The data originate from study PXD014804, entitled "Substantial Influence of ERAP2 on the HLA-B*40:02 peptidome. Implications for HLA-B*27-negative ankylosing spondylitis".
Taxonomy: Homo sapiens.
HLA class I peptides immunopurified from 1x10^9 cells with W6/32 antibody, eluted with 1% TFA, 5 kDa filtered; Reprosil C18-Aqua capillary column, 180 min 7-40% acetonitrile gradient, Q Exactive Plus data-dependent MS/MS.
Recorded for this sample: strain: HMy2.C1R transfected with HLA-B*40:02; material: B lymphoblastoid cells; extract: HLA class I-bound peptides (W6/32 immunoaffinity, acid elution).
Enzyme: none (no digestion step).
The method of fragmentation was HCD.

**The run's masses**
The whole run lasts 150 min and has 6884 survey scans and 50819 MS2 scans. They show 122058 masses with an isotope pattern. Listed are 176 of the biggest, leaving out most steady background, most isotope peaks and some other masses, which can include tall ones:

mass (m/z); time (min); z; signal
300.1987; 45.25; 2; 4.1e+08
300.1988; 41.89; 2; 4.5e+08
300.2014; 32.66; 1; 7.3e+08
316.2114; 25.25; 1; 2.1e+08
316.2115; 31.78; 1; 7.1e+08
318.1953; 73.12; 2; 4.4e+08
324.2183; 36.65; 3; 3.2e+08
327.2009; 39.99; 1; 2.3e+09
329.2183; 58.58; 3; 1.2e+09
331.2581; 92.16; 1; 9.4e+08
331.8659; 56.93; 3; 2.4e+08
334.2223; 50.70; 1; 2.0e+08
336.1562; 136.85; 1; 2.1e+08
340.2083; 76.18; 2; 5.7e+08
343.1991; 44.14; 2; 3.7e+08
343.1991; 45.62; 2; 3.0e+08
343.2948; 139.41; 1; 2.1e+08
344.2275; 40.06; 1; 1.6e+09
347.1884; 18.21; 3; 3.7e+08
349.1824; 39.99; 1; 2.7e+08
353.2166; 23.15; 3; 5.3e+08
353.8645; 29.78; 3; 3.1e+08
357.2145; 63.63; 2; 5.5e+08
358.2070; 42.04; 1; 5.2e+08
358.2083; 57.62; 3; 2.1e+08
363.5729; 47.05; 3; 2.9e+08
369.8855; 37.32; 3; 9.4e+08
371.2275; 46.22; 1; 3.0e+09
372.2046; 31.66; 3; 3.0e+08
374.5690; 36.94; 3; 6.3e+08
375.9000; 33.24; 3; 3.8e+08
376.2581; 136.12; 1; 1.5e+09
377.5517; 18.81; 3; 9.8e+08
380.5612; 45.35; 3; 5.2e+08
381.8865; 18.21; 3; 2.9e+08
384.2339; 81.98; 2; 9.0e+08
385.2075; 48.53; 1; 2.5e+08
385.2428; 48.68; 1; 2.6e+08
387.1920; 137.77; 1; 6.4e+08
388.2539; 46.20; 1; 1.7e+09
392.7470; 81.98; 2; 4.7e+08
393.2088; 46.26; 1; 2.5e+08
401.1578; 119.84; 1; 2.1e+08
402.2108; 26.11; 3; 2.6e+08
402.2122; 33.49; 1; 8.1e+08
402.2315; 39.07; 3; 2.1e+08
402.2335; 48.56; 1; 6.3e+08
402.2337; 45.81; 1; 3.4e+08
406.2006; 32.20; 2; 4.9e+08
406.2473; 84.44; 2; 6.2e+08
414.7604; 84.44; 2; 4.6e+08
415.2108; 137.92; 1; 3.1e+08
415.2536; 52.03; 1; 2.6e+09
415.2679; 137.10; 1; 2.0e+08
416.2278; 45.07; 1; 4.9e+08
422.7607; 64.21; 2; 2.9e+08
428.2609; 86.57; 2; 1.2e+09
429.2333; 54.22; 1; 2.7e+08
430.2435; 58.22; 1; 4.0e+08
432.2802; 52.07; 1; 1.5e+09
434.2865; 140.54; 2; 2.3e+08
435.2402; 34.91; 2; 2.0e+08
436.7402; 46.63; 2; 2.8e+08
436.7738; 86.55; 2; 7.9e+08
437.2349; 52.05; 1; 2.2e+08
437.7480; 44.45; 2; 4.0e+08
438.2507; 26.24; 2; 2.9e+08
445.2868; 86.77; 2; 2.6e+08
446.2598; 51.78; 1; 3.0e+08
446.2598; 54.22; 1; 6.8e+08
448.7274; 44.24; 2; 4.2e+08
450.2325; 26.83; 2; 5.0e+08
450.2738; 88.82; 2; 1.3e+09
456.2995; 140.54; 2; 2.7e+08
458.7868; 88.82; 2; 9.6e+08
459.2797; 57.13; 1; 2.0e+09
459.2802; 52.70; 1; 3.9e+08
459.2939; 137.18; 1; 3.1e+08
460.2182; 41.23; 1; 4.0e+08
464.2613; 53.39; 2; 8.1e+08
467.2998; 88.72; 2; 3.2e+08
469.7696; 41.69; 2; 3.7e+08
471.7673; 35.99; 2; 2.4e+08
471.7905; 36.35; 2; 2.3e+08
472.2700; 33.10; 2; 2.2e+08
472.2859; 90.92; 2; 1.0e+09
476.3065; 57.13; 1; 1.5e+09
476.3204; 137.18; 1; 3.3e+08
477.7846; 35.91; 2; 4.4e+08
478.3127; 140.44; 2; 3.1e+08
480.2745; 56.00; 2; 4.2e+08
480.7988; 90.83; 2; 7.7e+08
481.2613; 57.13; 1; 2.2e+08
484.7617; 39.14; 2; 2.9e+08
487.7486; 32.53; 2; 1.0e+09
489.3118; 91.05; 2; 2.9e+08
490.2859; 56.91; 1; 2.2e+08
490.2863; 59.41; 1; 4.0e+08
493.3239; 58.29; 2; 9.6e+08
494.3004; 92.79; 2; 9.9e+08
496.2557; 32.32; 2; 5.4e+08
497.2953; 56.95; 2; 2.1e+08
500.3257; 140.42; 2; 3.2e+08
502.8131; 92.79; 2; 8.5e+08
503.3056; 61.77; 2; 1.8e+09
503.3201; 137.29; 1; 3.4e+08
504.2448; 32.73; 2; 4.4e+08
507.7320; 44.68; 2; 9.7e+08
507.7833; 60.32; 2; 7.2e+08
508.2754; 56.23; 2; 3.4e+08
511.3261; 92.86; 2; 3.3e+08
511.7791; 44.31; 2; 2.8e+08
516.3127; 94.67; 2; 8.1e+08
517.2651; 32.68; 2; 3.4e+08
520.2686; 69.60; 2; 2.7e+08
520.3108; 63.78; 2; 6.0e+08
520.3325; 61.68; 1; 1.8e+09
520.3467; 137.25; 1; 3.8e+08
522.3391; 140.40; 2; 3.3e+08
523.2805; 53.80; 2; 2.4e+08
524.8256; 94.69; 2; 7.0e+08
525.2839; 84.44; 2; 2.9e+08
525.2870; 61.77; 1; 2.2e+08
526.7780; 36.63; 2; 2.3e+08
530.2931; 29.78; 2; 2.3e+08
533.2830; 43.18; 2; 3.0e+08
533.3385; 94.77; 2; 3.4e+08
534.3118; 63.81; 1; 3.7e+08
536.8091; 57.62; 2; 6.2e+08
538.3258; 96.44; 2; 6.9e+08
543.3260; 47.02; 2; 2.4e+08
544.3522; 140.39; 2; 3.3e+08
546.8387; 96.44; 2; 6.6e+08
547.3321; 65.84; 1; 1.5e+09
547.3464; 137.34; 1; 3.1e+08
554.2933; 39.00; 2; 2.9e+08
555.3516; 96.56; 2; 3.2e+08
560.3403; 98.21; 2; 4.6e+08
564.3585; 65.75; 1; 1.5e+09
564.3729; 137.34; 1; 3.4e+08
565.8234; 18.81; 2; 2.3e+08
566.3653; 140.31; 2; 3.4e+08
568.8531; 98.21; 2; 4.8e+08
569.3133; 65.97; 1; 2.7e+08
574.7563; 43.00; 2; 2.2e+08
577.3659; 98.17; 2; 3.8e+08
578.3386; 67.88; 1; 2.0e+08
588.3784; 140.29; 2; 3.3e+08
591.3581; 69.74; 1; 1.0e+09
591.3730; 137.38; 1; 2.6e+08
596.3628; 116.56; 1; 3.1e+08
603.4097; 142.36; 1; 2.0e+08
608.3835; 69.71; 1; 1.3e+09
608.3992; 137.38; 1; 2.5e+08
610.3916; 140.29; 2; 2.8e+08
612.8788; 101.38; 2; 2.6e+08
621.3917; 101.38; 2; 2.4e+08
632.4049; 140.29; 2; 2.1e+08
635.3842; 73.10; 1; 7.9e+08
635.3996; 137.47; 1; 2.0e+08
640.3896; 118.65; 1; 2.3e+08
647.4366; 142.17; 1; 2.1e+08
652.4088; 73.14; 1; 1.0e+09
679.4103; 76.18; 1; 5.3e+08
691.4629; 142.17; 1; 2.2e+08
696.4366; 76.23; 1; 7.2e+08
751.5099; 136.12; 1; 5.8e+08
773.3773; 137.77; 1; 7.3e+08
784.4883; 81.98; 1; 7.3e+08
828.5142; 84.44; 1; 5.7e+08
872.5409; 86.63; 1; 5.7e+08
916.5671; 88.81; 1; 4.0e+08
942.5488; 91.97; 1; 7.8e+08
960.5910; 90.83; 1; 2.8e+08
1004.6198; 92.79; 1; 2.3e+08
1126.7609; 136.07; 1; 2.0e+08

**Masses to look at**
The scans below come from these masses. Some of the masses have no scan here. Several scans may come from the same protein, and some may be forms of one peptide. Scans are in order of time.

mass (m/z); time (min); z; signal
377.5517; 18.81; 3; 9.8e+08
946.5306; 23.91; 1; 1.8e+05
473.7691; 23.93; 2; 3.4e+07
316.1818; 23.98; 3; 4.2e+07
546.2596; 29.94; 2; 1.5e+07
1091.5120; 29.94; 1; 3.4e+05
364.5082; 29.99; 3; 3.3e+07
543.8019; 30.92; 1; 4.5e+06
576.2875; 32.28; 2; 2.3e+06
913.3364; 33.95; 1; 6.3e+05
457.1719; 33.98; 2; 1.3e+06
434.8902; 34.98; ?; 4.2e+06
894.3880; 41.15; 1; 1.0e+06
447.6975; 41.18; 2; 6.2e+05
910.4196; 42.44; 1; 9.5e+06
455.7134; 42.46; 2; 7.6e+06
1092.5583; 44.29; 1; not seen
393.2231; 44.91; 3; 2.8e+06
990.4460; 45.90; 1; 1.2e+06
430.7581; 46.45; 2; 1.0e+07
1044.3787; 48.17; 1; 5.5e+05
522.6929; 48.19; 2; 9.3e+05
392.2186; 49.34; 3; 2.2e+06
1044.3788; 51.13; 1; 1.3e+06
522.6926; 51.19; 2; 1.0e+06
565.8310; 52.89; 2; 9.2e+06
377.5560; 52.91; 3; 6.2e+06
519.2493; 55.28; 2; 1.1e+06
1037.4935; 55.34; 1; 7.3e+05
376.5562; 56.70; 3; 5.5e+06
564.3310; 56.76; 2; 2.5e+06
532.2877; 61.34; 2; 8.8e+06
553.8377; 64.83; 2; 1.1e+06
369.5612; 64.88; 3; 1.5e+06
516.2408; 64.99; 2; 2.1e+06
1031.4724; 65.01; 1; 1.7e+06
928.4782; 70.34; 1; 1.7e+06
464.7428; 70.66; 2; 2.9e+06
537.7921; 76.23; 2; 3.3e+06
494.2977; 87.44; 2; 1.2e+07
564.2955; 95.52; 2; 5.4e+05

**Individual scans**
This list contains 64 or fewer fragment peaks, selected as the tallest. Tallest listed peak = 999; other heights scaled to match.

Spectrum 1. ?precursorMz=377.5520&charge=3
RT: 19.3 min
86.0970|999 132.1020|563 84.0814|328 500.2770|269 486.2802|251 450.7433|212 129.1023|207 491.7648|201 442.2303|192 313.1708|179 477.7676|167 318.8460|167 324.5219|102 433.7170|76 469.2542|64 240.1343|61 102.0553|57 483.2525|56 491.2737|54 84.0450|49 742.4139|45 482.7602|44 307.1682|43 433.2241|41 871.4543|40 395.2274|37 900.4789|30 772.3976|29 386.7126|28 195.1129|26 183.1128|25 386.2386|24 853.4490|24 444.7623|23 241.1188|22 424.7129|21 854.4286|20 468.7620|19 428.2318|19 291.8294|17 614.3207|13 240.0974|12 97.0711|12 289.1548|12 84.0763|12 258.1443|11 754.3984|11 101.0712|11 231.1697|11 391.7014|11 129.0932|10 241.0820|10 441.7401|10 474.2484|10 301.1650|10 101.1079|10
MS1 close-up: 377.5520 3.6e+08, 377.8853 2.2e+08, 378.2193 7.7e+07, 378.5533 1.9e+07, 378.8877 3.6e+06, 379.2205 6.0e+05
Candidates: unknown

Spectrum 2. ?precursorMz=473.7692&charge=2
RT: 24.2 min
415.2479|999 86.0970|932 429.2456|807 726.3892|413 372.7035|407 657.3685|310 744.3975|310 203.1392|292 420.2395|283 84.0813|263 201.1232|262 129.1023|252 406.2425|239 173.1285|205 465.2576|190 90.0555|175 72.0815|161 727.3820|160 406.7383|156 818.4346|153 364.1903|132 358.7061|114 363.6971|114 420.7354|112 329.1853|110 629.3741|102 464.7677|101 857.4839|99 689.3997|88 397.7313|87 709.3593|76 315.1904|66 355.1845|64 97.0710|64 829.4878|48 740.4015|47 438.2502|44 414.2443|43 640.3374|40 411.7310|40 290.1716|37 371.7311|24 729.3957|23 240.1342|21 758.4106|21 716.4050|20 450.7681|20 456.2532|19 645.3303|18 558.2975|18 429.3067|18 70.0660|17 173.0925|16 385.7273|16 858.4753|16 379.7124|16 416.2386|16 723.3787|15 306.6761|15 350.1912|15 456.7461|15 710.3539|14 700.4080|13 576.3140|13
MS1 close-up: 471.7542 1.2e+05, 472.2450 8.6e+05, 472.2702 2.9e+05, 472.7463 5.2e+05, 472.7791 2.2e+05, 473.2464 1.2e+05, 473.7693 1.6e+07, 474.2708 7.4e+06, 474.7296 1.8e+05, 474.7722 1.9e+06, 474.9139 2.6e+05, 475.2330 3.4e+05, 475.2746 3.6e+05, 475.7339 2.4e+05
Candidates:
1. KERSGVSLA: near certain
What each peak is:
imm. V: 72.0815
imm. K-NH3: 84.0813
imm. L/I: 86.0970
y1: 90.0555
internal SL-CO: 173.1285
internal SL: 201.1232
y2: 203.1392
b2-H2O: 240.1342
y3: 290.1716
b6^2: 329.1853
b7-H2O^2: 363.6971
b7-NH3^2: 364.1903
b7^2: 372.7035
b3: 414.2443
b8-H2O^2: 420.2395
b8-NH3^2: 420.7354
b8^2: 429.2456
p-H2O^2: 464.7677
p-NH3^2: 465.2576
b5: 558.2975
a6: 629.3741
b6-NH3: 640.3374
b6: 657.3685
y7: 689.3997
a7: 716.4050
b7-H2O: 726.3892
b7-NH3: 727.3820
b7: 744.3975
y8: 818.4346
a8: 829.4878
b8: 857.4839

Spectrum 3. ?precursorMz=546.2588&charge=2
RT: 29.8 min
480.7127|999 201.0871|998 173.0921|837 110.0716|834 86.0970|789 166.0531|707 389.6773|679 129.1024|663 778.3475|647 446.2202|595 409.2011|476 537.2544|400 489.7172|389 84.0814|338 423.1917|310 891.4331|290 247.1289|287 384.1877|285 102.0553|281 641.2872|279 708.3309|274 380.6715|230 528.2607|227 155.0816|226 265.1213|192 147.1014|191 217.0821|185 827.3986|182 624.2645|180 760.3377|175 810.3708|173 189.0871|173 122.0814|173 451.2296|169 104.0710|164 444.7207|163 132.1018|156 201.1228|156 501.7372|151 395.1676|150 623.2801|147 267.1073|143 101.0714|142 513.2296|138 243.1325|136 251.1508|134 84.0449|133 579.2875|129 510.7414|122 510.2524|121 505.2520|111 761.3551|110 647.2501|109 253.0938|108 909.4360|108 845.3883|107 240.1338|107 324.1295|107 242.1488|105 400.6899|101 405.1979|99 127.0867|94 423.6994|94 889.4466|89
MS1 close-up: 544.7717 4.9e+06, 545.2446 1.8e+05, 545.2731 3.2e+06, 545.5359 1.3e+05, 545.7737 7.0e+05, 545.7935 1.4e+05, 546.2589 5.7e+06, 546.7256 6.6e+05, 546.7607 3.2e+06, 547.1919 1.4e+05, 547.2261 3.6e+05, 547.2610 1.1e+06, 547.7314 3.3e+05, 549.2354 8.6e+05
Candidates:
1. AELHQEHDL: near certain
What each peak is:
imm. E-H2O: 84.0449
imm. L/I: 86.0970
imm. Q: 101.0714
imm. E: 102.0553
imm. H: 110.0716
y1: 132.1018
a2: 173.0921
b2: 201.0871
internal EL: 243.1325
y2: 247.1289
internal LH: 251.1508
internal HD: 253.0938
internal EH: 267.1073
y6-H2O^2: 380.6715
y3: 384.1877
y6^2: 389.6773
internal HQE: 395.1676
y7^2: 446.2202
b4: 451.2296
b8^2: 480.7127
y8-H2O^2: 501.7372
y8^2: 510.7414
y4: 513.2296
p-H2O^2: 537.2544
b5: 579.2875
y5-H2O: 623.2801
y5-NH3: 624.2645
y5: 641.2872
b6: 708.3309
y6-H2O: 760.3377
y6: 778.3475
b7: 845.3883
y7: 891.4331

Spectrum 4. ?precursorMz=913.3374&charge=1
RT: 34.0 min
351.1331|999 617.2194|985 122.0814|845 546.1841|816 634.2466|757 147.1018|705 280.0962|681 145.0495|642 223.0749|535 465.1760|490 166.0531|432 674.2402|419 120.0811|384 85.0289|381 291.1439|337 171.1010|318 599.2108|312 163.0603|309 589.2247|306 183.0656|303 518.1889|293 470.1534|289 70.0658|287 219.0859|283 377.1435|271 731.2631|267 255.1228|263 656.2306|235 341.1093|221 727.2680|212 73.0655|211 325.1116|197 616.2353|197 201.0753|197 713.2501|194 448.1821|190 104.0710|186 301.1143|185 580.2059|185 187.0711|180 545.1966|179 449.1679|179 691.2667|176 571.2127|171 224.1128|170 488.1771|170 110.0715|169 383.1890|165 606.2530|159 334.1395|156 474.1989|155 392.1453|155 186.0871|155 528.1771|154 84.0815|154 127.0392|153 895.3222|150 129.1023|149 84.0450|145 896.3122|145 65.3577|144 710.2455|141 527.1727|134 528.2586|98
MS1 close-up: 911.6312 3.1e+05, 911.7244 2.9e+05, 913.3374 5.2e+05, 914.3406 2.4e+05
Candidates:
1. GEFDNAGGM[Oxidation]: near certain
What each peak is:
imm. E-H2O: 84.0450
imm. F: 120.0811
y1: 166.0531
internal NA: 186.0871
b2: 187.0711
y2: 223.0749
y3: 280.0962
internal DNA: 301.1143
b3: 334.1395
y4: 351.1331
internal FDN: 377.1435
internal EFD: 392.1453
internal FDNA: 448.1821
b4: 449.1679
y5: 465.1760
b5-H2O: 545.1966
b5-NH3: 546.1841
y6: 580.2059
a6: 606.2530
b6-H2O: 616.2353
b6-NH3: 617.2194
b6: 634.2466
b7-NH3: 674.2402
b7: 691.2667
y7-NH3: 710.2455
y7: 727.2680
b8-NH3: 731.2631
p-H2O: 895.3222
p-NH3: 896.3122

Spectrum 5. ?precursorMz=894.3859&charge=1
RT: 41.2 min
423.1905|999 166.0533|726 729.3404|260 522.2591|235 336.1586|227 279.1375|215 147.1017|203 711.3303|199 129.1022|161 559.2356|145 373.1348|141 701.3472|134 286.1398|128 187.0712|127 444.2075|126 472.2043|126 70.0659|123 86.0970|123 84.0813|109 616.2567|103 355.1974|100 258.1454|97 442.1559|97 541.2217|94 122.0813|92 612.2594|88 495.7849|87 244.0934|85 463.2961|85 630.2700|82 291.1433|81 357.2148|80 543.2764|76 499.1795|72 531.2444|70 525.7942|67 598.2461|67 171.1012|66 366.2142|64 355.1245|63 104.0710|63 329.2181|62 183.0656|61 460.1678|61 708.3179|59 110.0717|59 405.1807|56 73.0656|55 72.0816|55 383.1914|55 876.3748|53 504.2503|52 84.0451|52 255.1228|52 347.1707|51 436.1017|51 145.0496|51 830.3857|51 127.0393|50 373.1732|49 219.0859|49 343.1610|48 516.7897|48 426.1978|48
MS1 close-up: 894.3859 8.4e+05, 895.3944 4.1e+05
Candidates:
1. GEGEVSGLM[Oxidation]: near certain
What each peak is:
imm. V: 72.0816
imm. E-H2O: 84.0451
imm. L/I: 86.0970
y1: 166.0533
b2: 187.0712
b3: 244.0934
internal SGL: 258.1454
y2: 279.1375
internal GEV: 286.1398
y3: 336.1586
b4-H2O: 355.1245
internal VSGL: 357.2148
b4: 373.1348
internal GEVS: 373.1732
y4-H2O: 405.1807
y4: 423.1905
a5: 444.2075
b5: 472.2043
y5-H2O: 504.2503
y5: 522.2591
a6: 531.2444
b6-H2O: 541.2217
b6: 559.2356
b7-H2O: 598.2461
b7: 616.2567
a8: 701.3472
y7: 708.3179
b8-H2O: 711.3303
b8: 729.3404
p-CH4SO: 830.3857
p-H2O: 876.3748

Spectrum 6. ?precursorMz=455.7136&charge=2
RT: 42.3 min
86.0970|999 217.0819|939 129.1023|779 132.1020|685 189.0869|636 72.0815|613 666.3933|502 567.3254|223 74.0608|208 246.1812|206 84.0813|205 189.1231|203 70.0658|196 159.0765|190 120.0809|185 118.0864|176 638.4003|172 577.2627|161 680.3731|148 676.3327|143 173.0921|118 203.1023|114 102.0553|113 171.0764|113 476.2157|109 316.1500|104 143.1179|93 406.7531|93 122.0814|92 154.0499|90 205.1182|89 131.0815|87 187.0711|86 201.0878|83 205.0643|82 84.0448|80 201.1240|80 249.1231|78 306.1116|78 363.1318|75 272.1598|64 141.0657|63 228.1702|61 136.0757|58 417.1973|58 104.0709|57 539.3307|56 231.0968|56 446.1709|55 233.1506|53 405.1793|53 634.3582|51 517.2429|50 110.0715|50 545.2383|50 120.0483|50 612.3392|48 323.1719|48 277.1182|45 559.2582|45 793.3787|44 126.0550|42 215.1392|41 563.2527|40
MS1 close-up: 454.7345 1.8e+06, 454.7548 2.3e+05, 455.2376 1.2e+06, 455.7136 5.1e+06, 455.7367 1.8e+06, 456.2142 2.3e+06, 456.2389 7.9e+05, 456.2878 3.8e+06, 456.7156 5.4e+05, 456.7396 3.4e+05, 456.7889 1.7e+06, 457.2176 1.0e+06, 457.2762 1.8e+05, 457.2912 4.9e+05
Candidates:
1. SEVTGM[Oxidation]GTL: near certain
What each peak is:
imm. V: 72.0815
imm. T: 74.0608
imm. E-H2O: 84.0448
imm. L/I: 86.0970
imm. E: 102.0553
internal TG-CO: 131.0815
y1: 132.1020
internal TG-H2O: 141.0657
internal TG: 159.0765
a2: 189.0869
internal VT: 201.1240
internal GM[Oxidation]: 205.0643
y2-H2O: 215.1392
b2: 217.0819
y2: 233.1506
y3-H2O: 272.1598
internal TGM[Oxidation]: 306.1116
b3: 316.1500
internal TGM[Oxidation]G: 363.1318
internal VTGM[Oxidation]: 405.1793
b4: 417.1973
y5-H2O: 476.2157
y6-H2O: 577.2627
y7-H2O: 676.3327

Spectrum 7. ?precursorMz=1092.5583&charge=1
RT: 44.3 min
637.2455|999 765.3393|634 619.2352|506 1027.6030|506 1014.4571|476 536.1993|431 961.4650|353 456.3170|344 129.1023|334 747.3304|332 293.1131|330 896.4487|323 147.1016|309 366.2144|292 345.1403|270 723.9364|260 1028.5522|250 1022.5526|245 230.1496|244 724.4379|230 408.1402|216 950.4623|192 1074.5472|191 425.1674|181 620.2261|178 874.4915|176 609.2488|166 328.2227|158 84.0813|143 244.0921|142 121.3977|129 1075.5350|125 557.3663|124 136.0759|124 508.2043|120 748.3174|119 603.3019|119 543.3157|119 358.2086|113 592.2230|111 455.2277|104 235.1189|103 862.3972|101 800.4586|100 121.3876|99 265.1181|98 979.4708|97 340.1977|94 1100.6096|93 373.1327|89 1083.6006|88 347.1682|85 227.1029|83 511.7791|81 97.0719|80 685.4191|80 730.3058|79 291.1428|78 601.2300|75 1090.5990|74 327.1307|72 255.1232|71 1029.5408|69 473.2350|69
Candidates:
1. YEDQTKPVL: near certain
What each peak is:
imm. K-NH3: 84.0813
imm. Y: 136.0759
internal TK: 230.1496
internal DQ: 244.0921
a2: 265.1181
b2: 293.1131
internal DQT-H2O: 327.1307
y3: 328.2227
internal QTK-H2O: 340.1977
internal DQT: 345.1403
internal QTK: 358.2086
internal EDQ: 373.1327
b3: 408.1402
y4: 456.3170
internal DQTK: 473.2350
a4: 508.2043
b4: 536.1993
y5: 557.3663
a5: 609.2488
b5-H2O: 619.2352
b5-NH3: 620.2261
b5: 637.2455
y6: 685.4191
b6-H2O: 747.3304
b6-NH3: 748.3174
b6: 765.3393
y7: 800.4586
b7: 862.3972
b8: 961.4650
p-H2O: 1074.5472
p-NH3: 1075.5350

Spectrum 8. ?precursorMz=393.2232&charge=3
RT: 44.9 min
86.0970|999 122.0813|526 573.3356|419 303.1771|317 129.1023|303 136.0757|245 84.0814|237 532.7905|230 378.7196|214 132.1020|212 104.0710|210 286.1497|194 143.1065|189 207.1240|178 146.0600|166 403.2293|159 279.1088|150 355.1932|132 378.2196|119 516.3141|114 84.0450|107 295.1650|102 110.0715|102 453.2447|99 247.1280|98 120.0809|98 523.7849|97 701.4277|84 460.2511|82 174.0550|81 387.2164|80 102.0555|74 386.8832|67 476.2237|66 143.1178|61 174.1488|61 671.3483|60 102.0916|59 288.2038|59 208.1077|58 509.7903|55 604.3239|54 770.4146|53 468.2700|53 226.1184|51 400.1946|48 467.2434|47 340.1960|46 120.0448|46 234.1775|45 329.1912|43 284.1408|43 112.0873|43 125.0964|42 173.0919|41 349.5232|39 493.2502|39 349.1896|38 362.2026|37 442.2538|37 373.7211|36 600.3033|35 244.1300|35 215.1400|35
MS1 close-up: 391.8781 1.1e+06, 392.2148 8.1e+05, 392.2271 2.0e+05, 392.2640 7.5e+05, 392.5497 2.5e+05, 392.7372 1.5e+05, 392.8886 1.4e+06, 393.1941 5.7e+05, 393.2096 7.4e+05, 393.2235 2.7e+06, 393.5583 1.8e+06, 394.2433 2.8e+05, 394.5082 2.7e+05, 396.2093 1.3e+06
Candidates:
1. LEREAGKVYL: very likely
What each peak is:
imm. E-H2O: 84.0450
imm. K-NH3: 84.0814
imm. L/I: 86.0970
imm. E: 102.0555
imm. R-NH3: 112.0873
y1: 132.1020
imm. Y: 136.0757
a2: 215.1400
y2: 295.1650
p-H2O^3: 387.2164
b8^2: 442.2538
y8^2: 468.2700
b9^2: 523.7849
y9^2: 532.7905

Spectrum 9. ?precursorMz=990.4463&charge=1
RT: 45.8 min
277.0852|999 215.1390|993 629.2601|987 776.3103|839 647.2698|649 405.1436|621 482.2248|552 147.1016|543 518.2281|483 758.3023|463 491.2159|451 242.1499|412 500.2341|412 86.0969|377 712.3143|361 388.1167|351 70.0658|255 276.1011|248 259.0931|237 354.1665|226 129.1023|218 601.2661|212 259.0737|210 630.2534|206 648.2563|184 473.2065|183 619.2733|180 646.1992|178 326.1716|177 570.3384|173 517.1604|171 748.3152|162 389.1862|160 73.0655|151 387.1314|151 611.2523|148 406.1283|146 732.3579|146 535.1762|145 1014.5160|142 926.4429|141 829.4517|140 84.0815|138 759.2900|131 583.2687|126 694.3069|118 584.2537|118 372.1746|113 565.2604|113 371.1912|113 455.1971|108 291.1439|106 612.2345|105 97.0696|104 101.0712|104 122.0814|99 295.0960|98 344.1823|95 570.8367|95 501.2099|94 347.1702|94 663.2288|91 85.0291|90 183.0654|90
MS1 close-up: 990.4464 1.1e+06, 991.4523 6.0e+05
Candidates:
1. EELQM[Oxidation]EPV: near certain
What each peak is:
imm. P: 70.0658
imm. L/I: 86.0969
imm. Q: 101.0712
y2: 215.1390
internal LQ: 242.1499
internal M[Oxidation]E-H2O: 259.0737
b2: 259.0931
internal QM[Oxidation]: 276.1011
internal M[Oxidation]E: 277.0852
y3-H2O: 326.1716
y3: 344.1823
internal ELQ: 371.1912
b3: 372.1746
internal QM[Oxidation]E-H2O: 387.1314
internal LQM[Oxidation]: 389.1862
internal QM[Oxidation]E: 405.1436
y4-H2O: 473.2065
b4-H2O: 482.2248
y4: 491.2159
b4: 500.2341
internal ELQM[Oxidation]: 518.2281
b5-CH4SO: 583.2687
y5-H2O: 601.2661
y5: 619.2733
b5-H2O: 629.2601
b5: 647.2698
b6-CH4SO: 712.3143
y6: 732.3579
a6: 748.3152
b6-H2O: 758.3023
b6-NH3: 759.2900
b6: 776.3103
p-CH4SO: 926.4429

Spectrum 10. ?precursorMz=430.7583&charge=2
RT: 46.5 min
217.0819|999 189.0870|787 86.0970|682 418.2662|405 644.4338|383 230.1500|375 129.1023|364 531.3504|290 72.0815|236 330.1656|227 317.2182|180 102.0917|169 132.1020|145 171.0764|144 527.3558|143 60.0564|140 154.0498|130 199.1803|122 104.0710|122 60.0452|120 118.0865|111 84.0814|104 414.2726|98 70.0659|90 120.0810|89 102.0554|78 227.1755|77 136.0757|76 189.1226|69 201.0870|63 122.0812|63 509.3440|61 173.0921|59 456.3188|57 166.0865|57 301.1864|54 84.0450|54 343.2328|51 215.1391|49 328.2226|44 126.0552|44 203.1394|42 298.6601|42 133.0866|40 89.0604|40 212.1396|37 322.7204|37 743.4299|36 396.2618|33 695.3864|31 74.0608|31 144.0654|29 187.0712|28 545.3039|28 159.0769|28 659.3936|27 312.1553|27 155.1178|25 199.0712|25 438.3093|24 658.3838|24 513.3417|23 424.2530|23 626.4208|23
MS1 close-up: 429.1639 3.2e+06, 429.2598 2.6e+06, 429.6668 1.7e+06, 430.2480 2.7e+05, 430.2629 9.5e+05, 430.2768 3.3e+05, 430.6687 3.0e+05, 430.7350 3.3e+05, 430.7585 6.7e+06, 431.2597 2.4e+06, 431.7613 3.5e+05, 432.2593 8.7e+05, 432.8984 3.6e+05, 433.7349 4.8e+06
Candidates:
1. SELITKAV: near certain
What each peak is:
a1: 60.0452
imm. V: 72.0815
imm. T: 74.0608
imm. E-H2O: 84.0450
imm. K-NH3: 84.0814
imm. L/I: 86.0970
imm. E: 102.0554
y1: 118.0865
a2: 189.0870
y2: 189.1226
b2-H2O: 199.0712
internal LI-CO: 199.1803
internal TK-H2O: 212.1396
internal IT: 215.1391
b2: 217.0819
internal LI: 227.1755
internal TK: 230.1500
internal TKA: 301.1864
b3-H2O: 312.1553
y3: 317.2182
y6^2: 322.7204
internal LIT: 328.2226
b3: 330.1656
internal ITK: 343.2328
internal ITKA: 414.2726
y4: 418.2662
internal LITK: 456.3188
y5-H2O: 513.3417
y5: 531.3504
y6-H2O: 626.4208
y6: 644.4338
b7: 743.4299

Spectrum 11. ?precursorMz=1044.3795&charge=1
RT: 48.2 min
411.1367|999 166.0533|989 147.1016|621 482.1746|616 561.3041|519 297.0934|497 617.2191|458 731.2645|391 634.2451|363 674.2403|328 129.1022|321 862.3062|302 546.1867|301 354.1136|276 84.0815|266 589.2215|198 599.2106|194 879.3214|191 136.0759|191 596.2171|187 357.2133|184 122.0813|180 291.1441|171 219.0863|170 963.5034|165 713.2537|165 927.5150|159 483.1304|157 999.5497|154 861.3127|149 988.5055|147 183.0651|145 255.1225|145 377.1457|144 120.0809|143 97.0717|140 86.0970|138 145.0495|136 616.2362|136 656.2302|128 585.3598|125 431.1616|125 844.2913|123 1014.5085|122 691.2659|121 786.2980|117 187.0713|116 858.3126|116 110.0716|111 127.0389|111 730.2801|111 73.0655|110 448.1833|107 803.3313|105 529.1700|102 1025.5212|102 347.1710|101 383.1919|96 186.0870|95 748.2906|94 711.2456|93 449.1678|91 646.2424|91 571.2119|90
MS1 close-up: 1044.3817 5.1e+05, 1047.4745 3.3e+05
Relative to scan 4, this peptide measures about 131.04 Da heavier. Recurring here: that scan's b2, b4, b6, b7 and y1. Shifted by that mass: scan 4's y2 to 354.1136 (y3 here), y3 to 411.1367 (y4 here), y4 to 482.1746 (y5 here), y5 to 596.2171 (y6 here), y6 to 711.2456 (y7 here).
Candidates:
1. GEFDNAGGMM[Oxidation]: near certain
What each peak is:
imm. F: 120.0809
y1: 166.0533
internal NA: 186.0870
b2: 187.0713
y2: 297.0934
y3: 354.1136
internal FDN: 377.1457
y4: 411.1367
internal FDNA: 448.1833
b4: 449.1678
y5: 482.1746
b5-NH3: 546.1867
y6: 596.2171
b6-H2O: 616.2362
b6-NH3: 617.2191
b6: 634.2451
b7-NH3: 674.2403
b7: 691.2659
y7: 711.2456
b8-H2O: 730.2801
b8-NH3: 731.2645
b8: 748.2906
y8: 858.3126
b9-H2O: 861.3127
b9-NH3: 862.3062
b9: 879.3214

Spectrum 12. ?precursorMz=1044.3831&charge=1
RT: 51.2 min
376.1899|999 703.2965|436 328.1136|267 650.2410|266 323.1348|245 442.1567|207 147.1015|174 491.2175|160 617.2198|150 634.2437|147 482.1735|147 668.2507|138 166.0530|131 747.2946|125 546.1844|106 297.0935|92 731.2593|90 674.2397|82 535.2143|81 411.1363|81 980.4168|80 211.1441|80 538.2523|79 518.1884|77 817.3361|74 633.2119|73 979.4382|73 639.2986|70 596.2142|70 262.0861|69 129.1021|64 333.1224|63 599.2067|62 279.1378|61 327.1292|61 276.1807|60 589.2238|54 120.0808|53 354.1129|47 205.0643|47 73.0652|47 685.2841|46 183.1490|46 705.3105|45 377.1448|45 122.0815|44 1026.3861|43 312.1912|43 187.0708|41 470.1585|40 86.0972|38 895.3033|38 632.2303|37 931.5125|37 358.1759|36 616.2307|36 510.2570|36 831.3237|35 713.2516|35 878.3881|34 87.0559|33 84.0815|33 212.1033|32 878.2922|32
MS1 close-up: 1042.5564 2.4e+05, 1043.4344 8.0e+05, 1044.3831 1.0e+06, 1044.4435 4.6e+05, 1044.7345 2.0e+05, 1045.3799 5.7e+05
The same precursor as scan 11, but 3 min later. Recurring here: scan 11's b2, b6, y1, y2, y3, y4, y5 and y6.
Candidates:
1. GEFDNAGGMM[Oxidation]: very likely
2. GEFDNAGGM[Oxidation]M: long shot
Localization is not certain.
What each peak is under the best match:
imm. N: 87.0559
imm. F: 120.0808
y1: 166.0530
b2: 187.0708
y2: 297.0935
y3: 354.1129
y4: 411.1363
y5: 482.1735
b5-NH3: 546.1844
y6: 596.2142
b6-H2O: 616.2307
b6-NH3: 617.2198
b6: 634.2437
b7-NH3: 674.2397
b8-NH3: 731.2593

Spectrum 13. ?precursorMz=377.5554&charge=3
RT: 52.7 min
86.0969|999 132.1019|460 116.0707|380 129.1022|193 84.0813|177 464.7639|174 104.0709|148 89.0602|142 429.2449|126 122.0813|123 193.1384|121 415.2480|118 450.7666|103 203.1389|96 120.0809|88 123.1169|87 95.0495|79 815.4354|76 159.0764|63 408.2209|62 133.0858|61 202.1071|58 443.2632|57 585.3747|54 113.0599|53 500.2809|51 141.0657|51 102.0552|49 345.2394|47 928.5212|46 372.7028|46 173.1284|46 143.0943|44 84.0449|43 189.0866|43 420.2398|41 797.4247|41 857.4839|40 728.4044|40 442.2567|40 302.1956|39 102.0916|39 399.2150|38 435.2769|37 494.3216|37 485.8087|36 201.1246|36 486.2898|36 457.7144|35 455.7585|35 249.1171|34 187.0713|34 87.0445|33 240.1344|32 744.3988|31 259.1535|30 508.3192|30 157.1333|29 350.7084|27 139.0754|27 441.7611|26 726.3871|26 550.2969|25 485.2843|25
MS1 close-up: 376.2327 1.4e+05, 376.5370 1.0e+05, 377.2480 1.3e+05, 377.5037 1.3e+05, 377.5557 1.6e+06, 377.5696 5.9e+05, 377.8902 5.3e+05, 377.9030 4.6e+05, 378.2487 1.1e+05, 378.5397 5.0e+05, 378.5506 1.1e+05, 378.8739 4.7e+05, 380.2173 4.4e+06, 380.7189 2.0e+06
Compared with scan 2, the neutral mass is about 184.12 Da heavier. Recurring here: scan 2's b7, b7^2, b8 and b8^2.
Candidates:
1. KERSGVSLAAL: very likely
What each peak is:
imm. E-H2O: 84.0449
imm. K-NH3: 84.0813
imm. L/I: 86.0969
imm. E: 102.0552
y1: 132.1019
y2: 203.1389
b2-H2O: 240.1344
b7^2: 372.7028
b8-H2O^2: 420.2398
b8^2: 429.2449
b9-H2O^2: 455.7585
b9^2: 464.7639
b10^2: 500.2809
b7-H2O: 726.3871
b7: 744.3988
b8: 857.4839
b9: 928.5212

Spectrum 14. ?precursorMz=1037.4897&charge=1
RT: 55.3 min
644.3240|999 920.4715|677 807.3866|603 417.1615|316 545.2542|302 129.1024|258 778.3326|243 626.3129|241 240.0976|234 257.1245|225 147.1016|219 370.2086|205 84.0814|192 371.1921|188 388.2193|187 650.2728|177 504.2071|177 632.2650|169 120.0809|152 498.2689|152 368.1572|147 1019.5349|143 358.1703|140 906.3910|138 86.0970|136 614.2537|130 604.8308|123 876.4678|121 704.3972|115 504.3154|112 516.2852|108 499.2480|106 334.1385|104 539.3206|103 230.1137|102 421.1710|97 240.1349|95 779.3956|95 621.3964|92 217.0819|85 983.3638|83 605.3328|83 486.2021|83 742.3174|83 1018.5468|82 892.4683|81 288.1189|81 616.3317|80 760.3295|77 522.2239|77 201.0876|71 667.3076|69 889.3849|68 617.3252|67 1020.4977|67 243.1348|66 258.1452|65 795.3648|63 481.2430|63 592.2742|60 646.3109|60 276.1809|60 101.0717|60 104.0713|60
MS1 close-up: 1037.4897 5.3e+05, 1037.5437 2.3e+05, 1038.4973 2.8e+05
Candidates:
1. ADFSTQQQL: near certain
What each peak is:
imm. L/I: 86.0970
imm. Q: 101.0717
imm. F: 120.0809
b3: 334.1385
internal TQQ: 358.1703
y3-H2O: 370.2086
y3: 388.2193
b4: 421.1710
y4-H2O: 498.2689
y4-NH3: 499.2480
b5-H2O: 504.2071
y4: 516.2852
b5: 522.2239
y5: 617.3252
b6-H2O: 632.2650
b6: 650.2728
b7-H2O: 760.3295
b7: 778.3326
b8: 906.3910
Apparently also in the isolation window: SEAEKVYIV, charge 1, m/z 1037.55; its peaks: b2 217.0819, b3 288.1189, b4 417.1615, b5 545.2542, y5 621.3964, b6 644.3240, b7 807.3866, b8 920.4715

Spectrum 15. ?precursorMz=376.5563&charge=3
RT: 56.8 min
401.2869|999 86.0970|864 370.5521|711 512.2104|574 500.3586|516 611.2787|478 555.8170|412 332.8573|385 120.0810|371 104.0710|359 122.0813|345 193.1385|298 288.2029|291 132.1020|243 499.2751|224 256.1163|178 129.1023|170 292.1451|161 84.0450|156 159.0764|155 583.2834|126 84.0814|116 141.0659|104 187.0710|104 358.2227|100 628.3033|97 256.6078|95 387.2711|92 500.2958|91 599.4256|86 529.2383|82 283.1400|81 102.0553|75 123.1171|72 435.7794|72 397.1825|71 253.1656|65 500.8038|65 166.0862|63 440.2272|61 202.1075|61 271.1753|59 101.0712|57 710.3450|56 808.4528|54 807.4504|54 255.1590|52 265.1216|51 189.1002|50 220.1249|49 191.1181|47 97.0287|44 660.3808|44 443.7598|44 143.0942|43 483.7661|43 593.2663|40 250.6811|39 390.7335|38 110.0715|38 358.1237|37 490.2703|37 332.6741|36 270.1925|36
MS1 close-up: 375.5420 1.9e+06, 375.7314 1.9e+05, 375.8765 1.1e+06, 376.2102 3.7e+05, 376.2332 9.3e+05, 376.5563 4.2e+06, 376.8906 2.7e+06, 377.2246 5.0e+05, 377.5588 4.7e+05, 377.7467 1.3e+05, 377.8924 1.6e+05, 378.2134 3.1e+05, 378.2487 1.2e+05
Candidates:
1. QERDVVIRL: near certain
What each peak is:
imm. E-H2O: 84.0450
imm. L/I: 86.0970
a1: 101.0712
imm. E: 102.0553
y1: 132.1020
y4^2: 250.6811
b4-H2O^2: 256.1163
b4-NH3^2: 256.6078
b4^2: 265.1216
y2-H2O: 270.1925
y2-NH3: 271.1753
y2: 288.2029
p-H2O^3: 370.5521
b3-NH3: 397.1825
y3: 401.2869
y7^2: 435.7794
b8-NH3^2: 490.2703
y8^2: 500.2958
y4: 500.3586
b4-NH3: 512.2104
b4: 529.2383
y5: 599.4256
b5-NH3: 611.2787
b5: 628.3033
b6-NH3: 710.3450

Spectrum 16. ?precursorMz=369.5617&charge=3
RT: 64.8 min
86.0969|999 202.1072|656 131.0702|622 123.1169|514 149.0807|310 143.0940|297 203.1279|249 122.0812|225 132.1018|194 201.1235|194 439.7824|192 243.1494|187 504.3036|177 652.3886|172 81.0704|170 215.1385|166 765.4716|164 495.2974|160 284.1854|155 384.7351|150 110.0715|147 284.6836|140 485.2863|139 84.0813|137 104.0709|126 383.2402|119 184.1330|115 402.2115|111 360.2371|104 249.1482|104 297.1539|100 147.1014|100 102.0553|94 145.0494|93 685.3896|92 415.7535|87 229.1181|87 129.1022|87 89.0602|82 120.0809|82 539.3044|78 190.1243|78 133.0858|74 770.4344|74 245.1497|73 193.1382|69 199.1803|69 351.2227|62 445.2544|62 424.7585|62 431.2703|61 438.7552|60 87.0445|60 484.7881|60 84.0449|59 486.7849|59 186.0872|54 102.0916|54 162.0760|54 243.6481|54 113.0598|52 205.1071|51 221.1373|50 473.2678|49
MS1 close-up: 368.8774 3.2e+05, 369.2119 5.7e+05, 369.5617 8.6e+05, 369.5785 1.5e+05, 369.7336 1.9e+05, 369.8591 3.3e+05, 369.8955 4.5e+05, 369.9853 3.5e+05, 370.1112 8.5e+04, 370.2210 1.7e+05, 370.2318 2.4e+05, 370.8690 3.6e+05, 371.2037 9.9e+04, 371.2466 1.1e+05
Candidates:
1. VELLIRNHL: near certain
What each peak is:
imm. E-H2O: 84.0449
imm. L/I: 86.0969
imm. E: 102.0553
imm. H: 110.0715
y1: 132.1018
a2: 201.1235
b2: 229.1181
y6^2: 383.2402
y7-NH3^2: 431.2703
y7^2: 439.7824
y8-H2O^2: 495.2974
y8^2: 504.3036
y4: 539.3044
y5: 652.3886
y6: 765.4716

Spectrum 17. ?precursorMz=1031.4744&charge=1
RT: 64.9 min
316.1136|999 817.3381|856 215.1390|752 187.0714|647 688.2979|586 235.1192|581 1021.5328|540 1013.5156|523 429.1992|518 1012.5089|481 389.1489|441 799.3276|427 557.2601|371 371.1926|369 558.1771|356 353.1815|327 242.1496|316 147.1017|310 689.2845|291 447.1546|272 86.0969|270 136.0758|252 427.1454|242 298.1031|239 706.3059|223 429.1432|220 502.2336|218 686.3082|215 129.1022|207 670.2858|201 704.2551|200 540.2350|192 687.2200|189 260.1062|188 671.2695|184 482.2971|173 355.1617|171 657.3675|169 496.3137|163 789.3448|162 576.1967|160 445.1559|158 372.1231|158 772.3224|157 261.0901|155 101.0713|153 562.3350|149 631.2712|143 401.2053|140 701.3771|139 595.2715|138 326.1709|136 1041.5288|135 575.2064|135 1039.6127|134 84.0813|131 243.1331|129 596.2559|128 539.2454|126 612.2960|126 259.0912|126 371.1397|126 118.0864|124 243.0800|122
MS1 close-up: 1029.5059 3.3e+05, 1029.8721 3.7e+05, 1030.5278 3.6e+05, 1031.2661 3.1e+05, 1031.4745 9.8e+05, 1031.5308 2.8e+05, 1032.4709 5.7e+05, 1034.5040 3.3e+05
Against scan 9, this peptide measures about 41.03 Da heavier. The peaks in common include scan 9's y2. Shifted by that mass: scan 9's b5 to 688.2979 (b6 here), b6 to 817.3381 (b7 here).
Candidates:
1. GEELQMEPV: near certain
What each peak is:
imm. L/I: 86.0969
imm. Q: 101.0713
y1: 118.0864
b2: 187.0714
y2: 215.1390
b3: 316.1136
y3-H2O: 326.1709
internal ELQ-H2O: 353.1815
internal QME-H2O: 371.1397
internal ELQ: 371.1926
internal QME: 389.1489
a4: 401.2053
b4: 429.1992
internal ELQM: 502.2336
b5-H2O: 539.2454
b5-NH3: 540.2350
b5: 557.2601
b6-H2O: 670.2858
b6-NH3: 671.2695
b6: 688.2979
a7: 789.3448
b7-H2O: 799.3276
b7: 817.3381

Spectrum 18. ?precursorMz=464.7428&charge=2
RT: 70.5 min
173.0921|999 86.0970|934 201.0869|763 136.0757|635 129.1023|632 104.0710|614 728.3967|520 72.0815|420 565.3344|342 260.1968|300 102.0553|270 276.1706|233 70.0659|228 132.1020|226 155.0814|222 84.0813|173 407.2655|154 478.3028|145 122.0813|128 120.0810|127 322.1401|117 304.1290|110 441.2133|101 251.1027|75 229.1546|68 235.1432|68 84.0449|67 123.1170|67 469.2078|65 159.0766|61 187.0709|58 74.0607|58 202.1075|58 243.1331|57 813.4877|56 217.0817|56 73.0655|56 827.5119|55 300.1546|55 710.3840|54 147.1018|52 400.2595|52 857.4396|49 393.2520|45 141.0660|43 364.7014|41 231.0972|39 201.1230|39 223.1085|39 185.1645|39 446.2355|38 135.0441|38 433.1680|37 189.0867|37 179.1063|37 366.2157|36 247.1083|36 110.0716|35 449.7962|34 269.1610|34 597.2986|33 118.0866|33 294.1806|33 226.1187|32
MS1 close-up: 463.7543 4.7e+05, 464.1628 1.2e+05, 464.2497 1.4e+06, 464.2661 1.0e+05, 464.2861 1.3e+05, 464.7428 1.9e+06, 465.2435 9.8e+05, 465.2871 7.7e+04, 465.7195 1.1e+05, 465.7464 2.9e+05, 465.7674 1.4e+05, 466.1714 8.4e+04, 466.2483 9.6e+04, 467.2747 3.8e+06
Candidates:
1. AEYSAFKL: near certain
What each peak is:
imm. E-H2O: 84.0449
imm. K-NH3: 84.0813
imm. L/I: 86.0970
imm. E: 102.0553
imm. F: 120.0810
y1: 132.1020
imm. Y: 136.0757
internal SA-H2O: 141.0660
internal SA: 159.0766
a2: 173.0921
b2: 201.0869
internal YS-CO: 223.1085
internal YS: 251.1027
y2: 260.1968
internal FK: 276.1706
internal YSA-H2O: 304.1290
internal YSA: 322.1401
y6^2: 364.7014
y3: 407.2655
b4-H2O: 433.1680
internal YSAF: 469.2078
y4: 478.3028
y5: 565.3344
y6-H2O: 710.3840
y6: 728.3967
y7: 857.4396

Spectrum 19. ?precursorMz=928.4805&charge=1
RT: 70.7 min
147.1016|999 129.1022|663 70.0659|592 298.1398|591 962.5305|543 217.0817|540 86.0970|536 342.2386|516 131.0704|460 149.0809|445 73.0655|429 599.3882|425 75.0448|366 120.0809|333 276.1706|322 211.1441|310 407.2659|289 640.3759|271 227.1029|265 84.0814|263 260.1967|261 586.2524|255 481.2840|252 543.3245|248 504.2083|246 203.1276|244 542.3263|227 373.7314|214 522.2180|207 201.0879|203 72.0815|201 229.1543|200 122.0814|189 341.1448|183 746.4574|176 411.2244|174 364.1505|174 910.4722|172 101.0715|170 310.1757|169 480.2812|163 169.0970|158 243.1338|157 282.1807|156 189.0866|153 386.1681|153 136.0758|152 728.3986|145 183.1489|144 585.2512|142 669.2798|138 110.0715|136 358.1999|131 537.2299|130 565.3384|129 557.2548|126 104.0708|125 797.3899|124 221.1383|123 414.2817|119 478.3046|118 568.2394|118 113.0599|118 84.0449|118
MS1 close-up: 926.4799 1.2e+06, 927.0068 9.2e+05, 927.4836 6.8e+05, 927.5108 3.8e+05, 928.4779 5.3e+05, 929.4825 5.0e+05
Same neutral mass as scan 18, at another charge and at about the same time. Recurring here: that scan's b2, y2, y3, y4, y5 and y6.
Candidates:
1. AEYSAFKL: near certain
What each peak is:
imm. E-H2O: 84.0449
imm. K-NH3: 84.0814
imm. L/I: 86.0970
imm. F: 120.0809
imm. Y: 136.0758
b2: 201.0879
y2: 260.1967
b3: 364.1505
y3: 407.2659
y4: 478.3046
b5-H2O: 504.2083
b5: 522.2180
y5: 565.3384
b6: 669.2798
y6: 728.3986
b7: 797.3899
p-H2O: 910.4722

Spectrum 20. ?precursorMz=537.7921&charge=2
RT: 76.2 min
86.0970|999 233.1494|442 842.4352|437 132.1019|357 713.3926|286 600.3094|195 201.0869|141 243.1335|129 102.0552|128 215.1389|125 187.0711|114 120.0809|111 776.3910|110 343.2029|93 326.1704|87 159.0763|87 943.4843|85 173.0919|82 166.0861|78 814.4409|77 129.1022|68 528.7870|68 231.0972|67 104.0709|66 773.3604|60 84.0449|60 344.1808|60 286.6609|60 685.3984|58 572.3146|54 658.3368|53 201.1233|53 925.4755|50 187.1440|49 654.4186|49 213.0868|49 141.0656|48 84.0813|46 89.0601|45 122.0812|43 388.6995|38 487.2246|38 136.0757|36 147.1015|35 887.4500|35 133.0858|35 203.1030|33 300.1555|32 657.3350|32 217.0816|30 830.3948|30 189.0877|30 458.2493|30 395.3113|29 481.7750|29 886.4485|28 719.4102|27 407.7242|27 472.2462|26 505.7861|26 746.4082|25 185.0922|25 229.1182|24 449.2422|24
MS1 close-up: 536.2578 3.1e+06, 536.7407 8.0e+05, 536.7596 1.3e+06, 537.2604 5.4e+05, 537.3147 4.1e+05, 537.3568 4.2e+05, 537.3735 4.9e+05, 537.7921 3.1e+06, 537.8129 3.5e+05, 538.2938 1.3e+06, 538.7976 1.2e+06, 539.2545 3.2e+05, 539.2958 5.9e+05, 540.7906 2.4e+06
Candidates:
1. SERNILETL: near certain
What each peak is:
imm. E-H2O: 84.0449
imm. L/I: 86.0970
imm. E: 102.0552
y1: 132.1019
a2: 189.0877
internal ET-CO: 203.1030
internal ET-H2O: 213.0868
y2-H2O: 215.1389
b2: 217.0816
internal ET: 231.0972
y2: 233.1494
internal LE: 243.1335
y3-H2O: 344.1808
b8^2: 472.2462
b4: 487.2246
p-H2O^2: 528.7870
a5: 572.3146
b5: 600.3094
a6: 685.3984
b6: 713.3926
a7: 814.4409
b7: 842.4352
b8-H2O: 925.4755
b8: 943.4843

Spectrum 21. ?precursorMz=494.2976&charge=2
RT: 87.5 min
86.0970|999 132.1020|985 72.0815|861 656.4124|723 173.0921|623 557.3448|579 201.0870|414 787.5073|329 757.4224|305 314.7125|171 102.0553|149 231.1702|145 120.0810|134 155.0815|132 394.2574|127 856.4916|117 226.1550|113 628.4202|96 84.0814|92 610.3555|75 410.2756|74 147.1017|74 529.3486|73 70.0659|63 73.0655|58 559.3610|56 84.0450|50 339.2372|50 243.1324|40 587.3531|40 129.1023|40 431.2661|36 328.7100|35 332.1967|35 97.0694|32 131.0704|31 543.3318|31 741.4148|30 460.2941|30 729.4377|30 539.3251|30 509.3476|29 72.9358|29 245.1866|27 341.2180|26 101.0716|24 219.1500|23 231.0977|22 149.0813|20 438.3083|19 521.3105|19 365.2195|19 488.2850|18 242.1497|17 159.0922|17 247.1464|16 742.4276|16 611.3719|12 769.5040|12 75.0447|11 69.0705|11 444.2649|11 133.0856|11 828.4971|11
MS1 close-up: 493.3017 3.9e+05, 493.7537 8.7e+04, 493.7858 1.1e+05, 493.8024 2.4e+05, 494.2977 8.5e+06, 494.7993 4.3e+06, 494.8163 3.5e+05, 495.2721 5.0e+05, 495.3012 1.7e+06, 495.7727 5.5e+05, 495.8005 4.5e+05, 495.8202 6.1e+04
Candidates:
1. AEPKLAFVI: near certain
What each peak is:
imm. P: 70.0659
imm. V: 72.0815
imm. E-H2O: 84.0450
imm. K-NH3: 84.0814
imm. L/I: 86.0970
imm. E: 102.0553
imm. F: 120.0810
y1: 132.1020
a2: 173.0921
b2: 201.0870
internal FV-CO: 219.1500
internal PK: 226.1550
y2: 231.1702
internal FV: 247.1464
internal LAF: 332.1967
internal PKL: 339.2372
y7^2: 394.2574
internal PKLA: 410.2756
y4-H2O: 431.2661
internal KLAF: 460.2941
b5-H2O: 521.3105
internal PKLAF: 557.3448
b6: 610.3555
internal PKLAFV: 656.4124
b7: 757.4224
y7: 787.5073
a8: 828.4971
b8: 856.4916

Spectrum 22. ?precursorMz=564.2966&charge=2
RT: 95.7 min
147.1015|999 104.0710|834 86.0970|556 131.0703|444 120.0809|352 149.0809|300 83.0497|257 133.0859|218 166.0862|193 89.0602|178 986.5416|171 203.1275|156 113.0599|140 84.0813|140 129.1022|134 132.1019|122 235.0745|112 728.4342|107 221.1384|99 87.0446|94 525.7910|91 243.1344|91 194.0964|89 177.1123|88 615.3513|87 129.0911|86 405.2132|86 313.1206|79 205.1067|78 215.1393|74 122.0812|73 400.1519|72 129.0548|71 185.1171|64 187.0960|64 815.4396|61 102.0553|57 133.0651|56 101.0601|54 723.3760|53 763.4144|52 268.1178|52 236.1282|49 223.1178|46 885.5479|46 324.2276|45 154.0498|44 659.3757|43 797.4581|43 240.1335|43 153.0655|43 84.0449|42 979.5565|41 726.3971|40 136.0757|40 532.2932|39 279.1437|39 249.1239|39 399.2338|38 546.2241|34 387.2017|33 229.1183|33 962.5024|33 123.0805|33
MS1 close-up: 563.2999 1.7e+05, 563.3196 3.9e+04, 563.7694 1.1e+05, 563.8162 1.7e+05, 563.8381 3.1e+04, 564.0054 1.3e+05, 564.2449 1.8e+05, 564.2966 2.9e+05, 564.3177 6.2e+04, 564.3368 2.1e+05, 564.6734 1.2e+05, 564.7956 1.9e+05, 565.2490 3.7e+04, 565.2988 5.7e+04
Candidates:
1. KEFPLLSM[Oxidation]F: near certain
What each peak is:
imm. E-H2O: 84.0449
imm. K-NH3: 84.0813
imm. L/I: 86.0970
imm. E: 102.0553
imm. F: 120.0809
y1: 166.0862
b2-H2O: 240.1335
y2-CH4SO: 249.1239
y2: 313.1206
internal PLL: 324.2276
b3-H2O: 387.2017
b7-H2O^2: 399.2338
y3: 400.1519
b3: 405.2132
p-CH4SO^2: 532.2932
b5: 615.3513
y6-CH4SO: 659.3757
y6: 723.3760
b6: 728.4342
b7-H2O: 797.4581
b8: 962.5024

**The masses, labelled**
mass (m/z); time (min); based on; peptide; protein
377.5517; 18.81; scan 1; unknown; -
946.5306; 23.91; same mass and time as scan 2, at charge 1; KERSGVSLA; H1-4 (or a close relative)
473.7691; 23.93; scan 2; KERSGVSLA; H1-4 (or a close relative)
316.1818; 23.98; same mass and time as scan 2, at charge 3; KERSGVSLA; H1-4 (or a close relative)
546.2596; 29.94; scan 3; AELHQEHDL; CNOT1
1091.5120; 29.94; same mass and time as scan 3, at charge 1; AELHQEHDL; CNOT1
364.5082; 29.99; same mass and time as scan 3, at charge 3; AELHQEHDL; CNOT1
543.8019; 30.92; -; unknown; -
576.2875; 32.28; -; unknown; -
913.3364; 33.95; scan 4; GEFDNAGGM[Oxidation]; PPP1CB
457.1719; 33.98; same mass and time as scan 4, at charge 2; GEFDNAGGM[Oxidation]; PPP1CB
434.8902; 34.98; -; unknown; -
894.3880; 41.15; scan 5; GEGEVSGLM[Oxidation]; TRIM28
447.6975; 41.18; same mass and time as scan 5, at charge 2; GEGEVSGLM[Oxidation]; TRIM28
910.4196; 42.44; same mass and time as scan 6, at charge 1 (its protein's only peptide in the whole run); SEVTGM[Oxidation]GTL; PCBP3 (rests on one peptide)
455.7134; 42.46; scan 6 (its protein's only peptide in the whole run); SEVTGM[Oxidation]GTL; PCBP3 (rests on one peptide)
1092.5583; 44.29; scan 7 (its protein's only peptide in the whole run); YEDQTKPVL; AK3 (rests on one peptide)
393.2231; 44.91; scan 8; LEREAGKVYL; CBFB
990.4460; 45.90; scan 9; EELQM[Oxidation]EPV; RABAC1
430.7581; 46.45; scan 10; SELITKAV; H1-4 (or a close relative)
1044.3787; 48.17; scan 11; GEFDNAGGMM[Oxidation]; PPP1CB
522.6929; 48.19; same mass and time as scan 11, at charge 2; GEFDNAGGMM[Oxidation]; PPP1CB
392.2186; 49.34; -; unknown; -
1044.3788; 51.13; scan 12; GEFDNAGGMM[Oxidation] (site uncertain); PPP1CB
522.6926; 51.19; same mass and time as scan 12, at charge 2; GEFDNAGGMM[Oxidation] (site uncertain); PPP1CB
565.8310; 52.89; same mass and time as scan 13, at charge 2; KERSGVSLAAL; H1-4 (or a close relative)
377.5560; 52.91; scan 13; KERSGVSLAAL; H1-4 (or a close relative)
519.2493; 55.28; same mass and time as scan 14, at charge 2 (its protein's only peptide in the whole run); ADFSTQQQL; MICAL3 (rests on one peptide)
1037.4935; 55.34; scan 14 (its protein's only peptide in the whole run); ADFSTQQQL; MICAL3 (rests on one peptide)
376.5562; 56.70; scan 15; QERDVVIRL; SMARCAD1
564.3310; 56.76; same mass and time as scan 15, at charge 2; QERDVVIRL; SMARCAD1
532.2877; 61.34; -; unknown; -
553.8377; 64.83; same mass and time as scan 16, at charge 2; VELLIRNHL; CNOT1
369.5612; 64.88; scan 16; VELLIRNHL; CNOT1
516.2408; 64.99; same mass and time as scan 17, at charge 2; GEELQMEPV; RABAC1
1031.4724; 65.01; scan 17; GEELQMEPV; RABAC1
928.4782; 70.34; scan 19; AEYSAFKL; ODF2
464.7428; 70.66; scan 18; AEYSAFKL; ODF2
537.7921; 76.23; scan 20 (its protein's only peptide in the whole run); SERNILETL; MRPS35 (rests on one peptide)
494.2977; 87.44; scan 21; AEPKLAFVI; RPL7
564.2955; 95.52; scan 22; KEFPLLSM[Oxidation]F; ST7

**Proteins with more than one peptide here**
- Scans 2, 10 and 13: 3 peptides of Histone H1.4 (H1-4, P10412). These scans cover residues 41-48 and 52-62 of its 219 residues. Each could also come from a close relative.
- Scans 3 and 16: 2 peptides of CCR4-NOT transcription complex subunit 1 (CNOT1, A5YKK6). These scans cover residues 1267-1275 and 1728-1736 of its 2376 residues.
- Scans 4, 11 and 12: 2 peptides of Serine/threonine-protein phosphatase PP1-beta catalytic subunit (PPP1CB, P62140). These scans cover residues 273-282 of its 327 residues.
- Scans 9 and 17: 2 peptides of Prenylated Rab acceptor protein 1 (RABAC1, Q9UI14). These scans cover residues 177-185 of its 185 residues.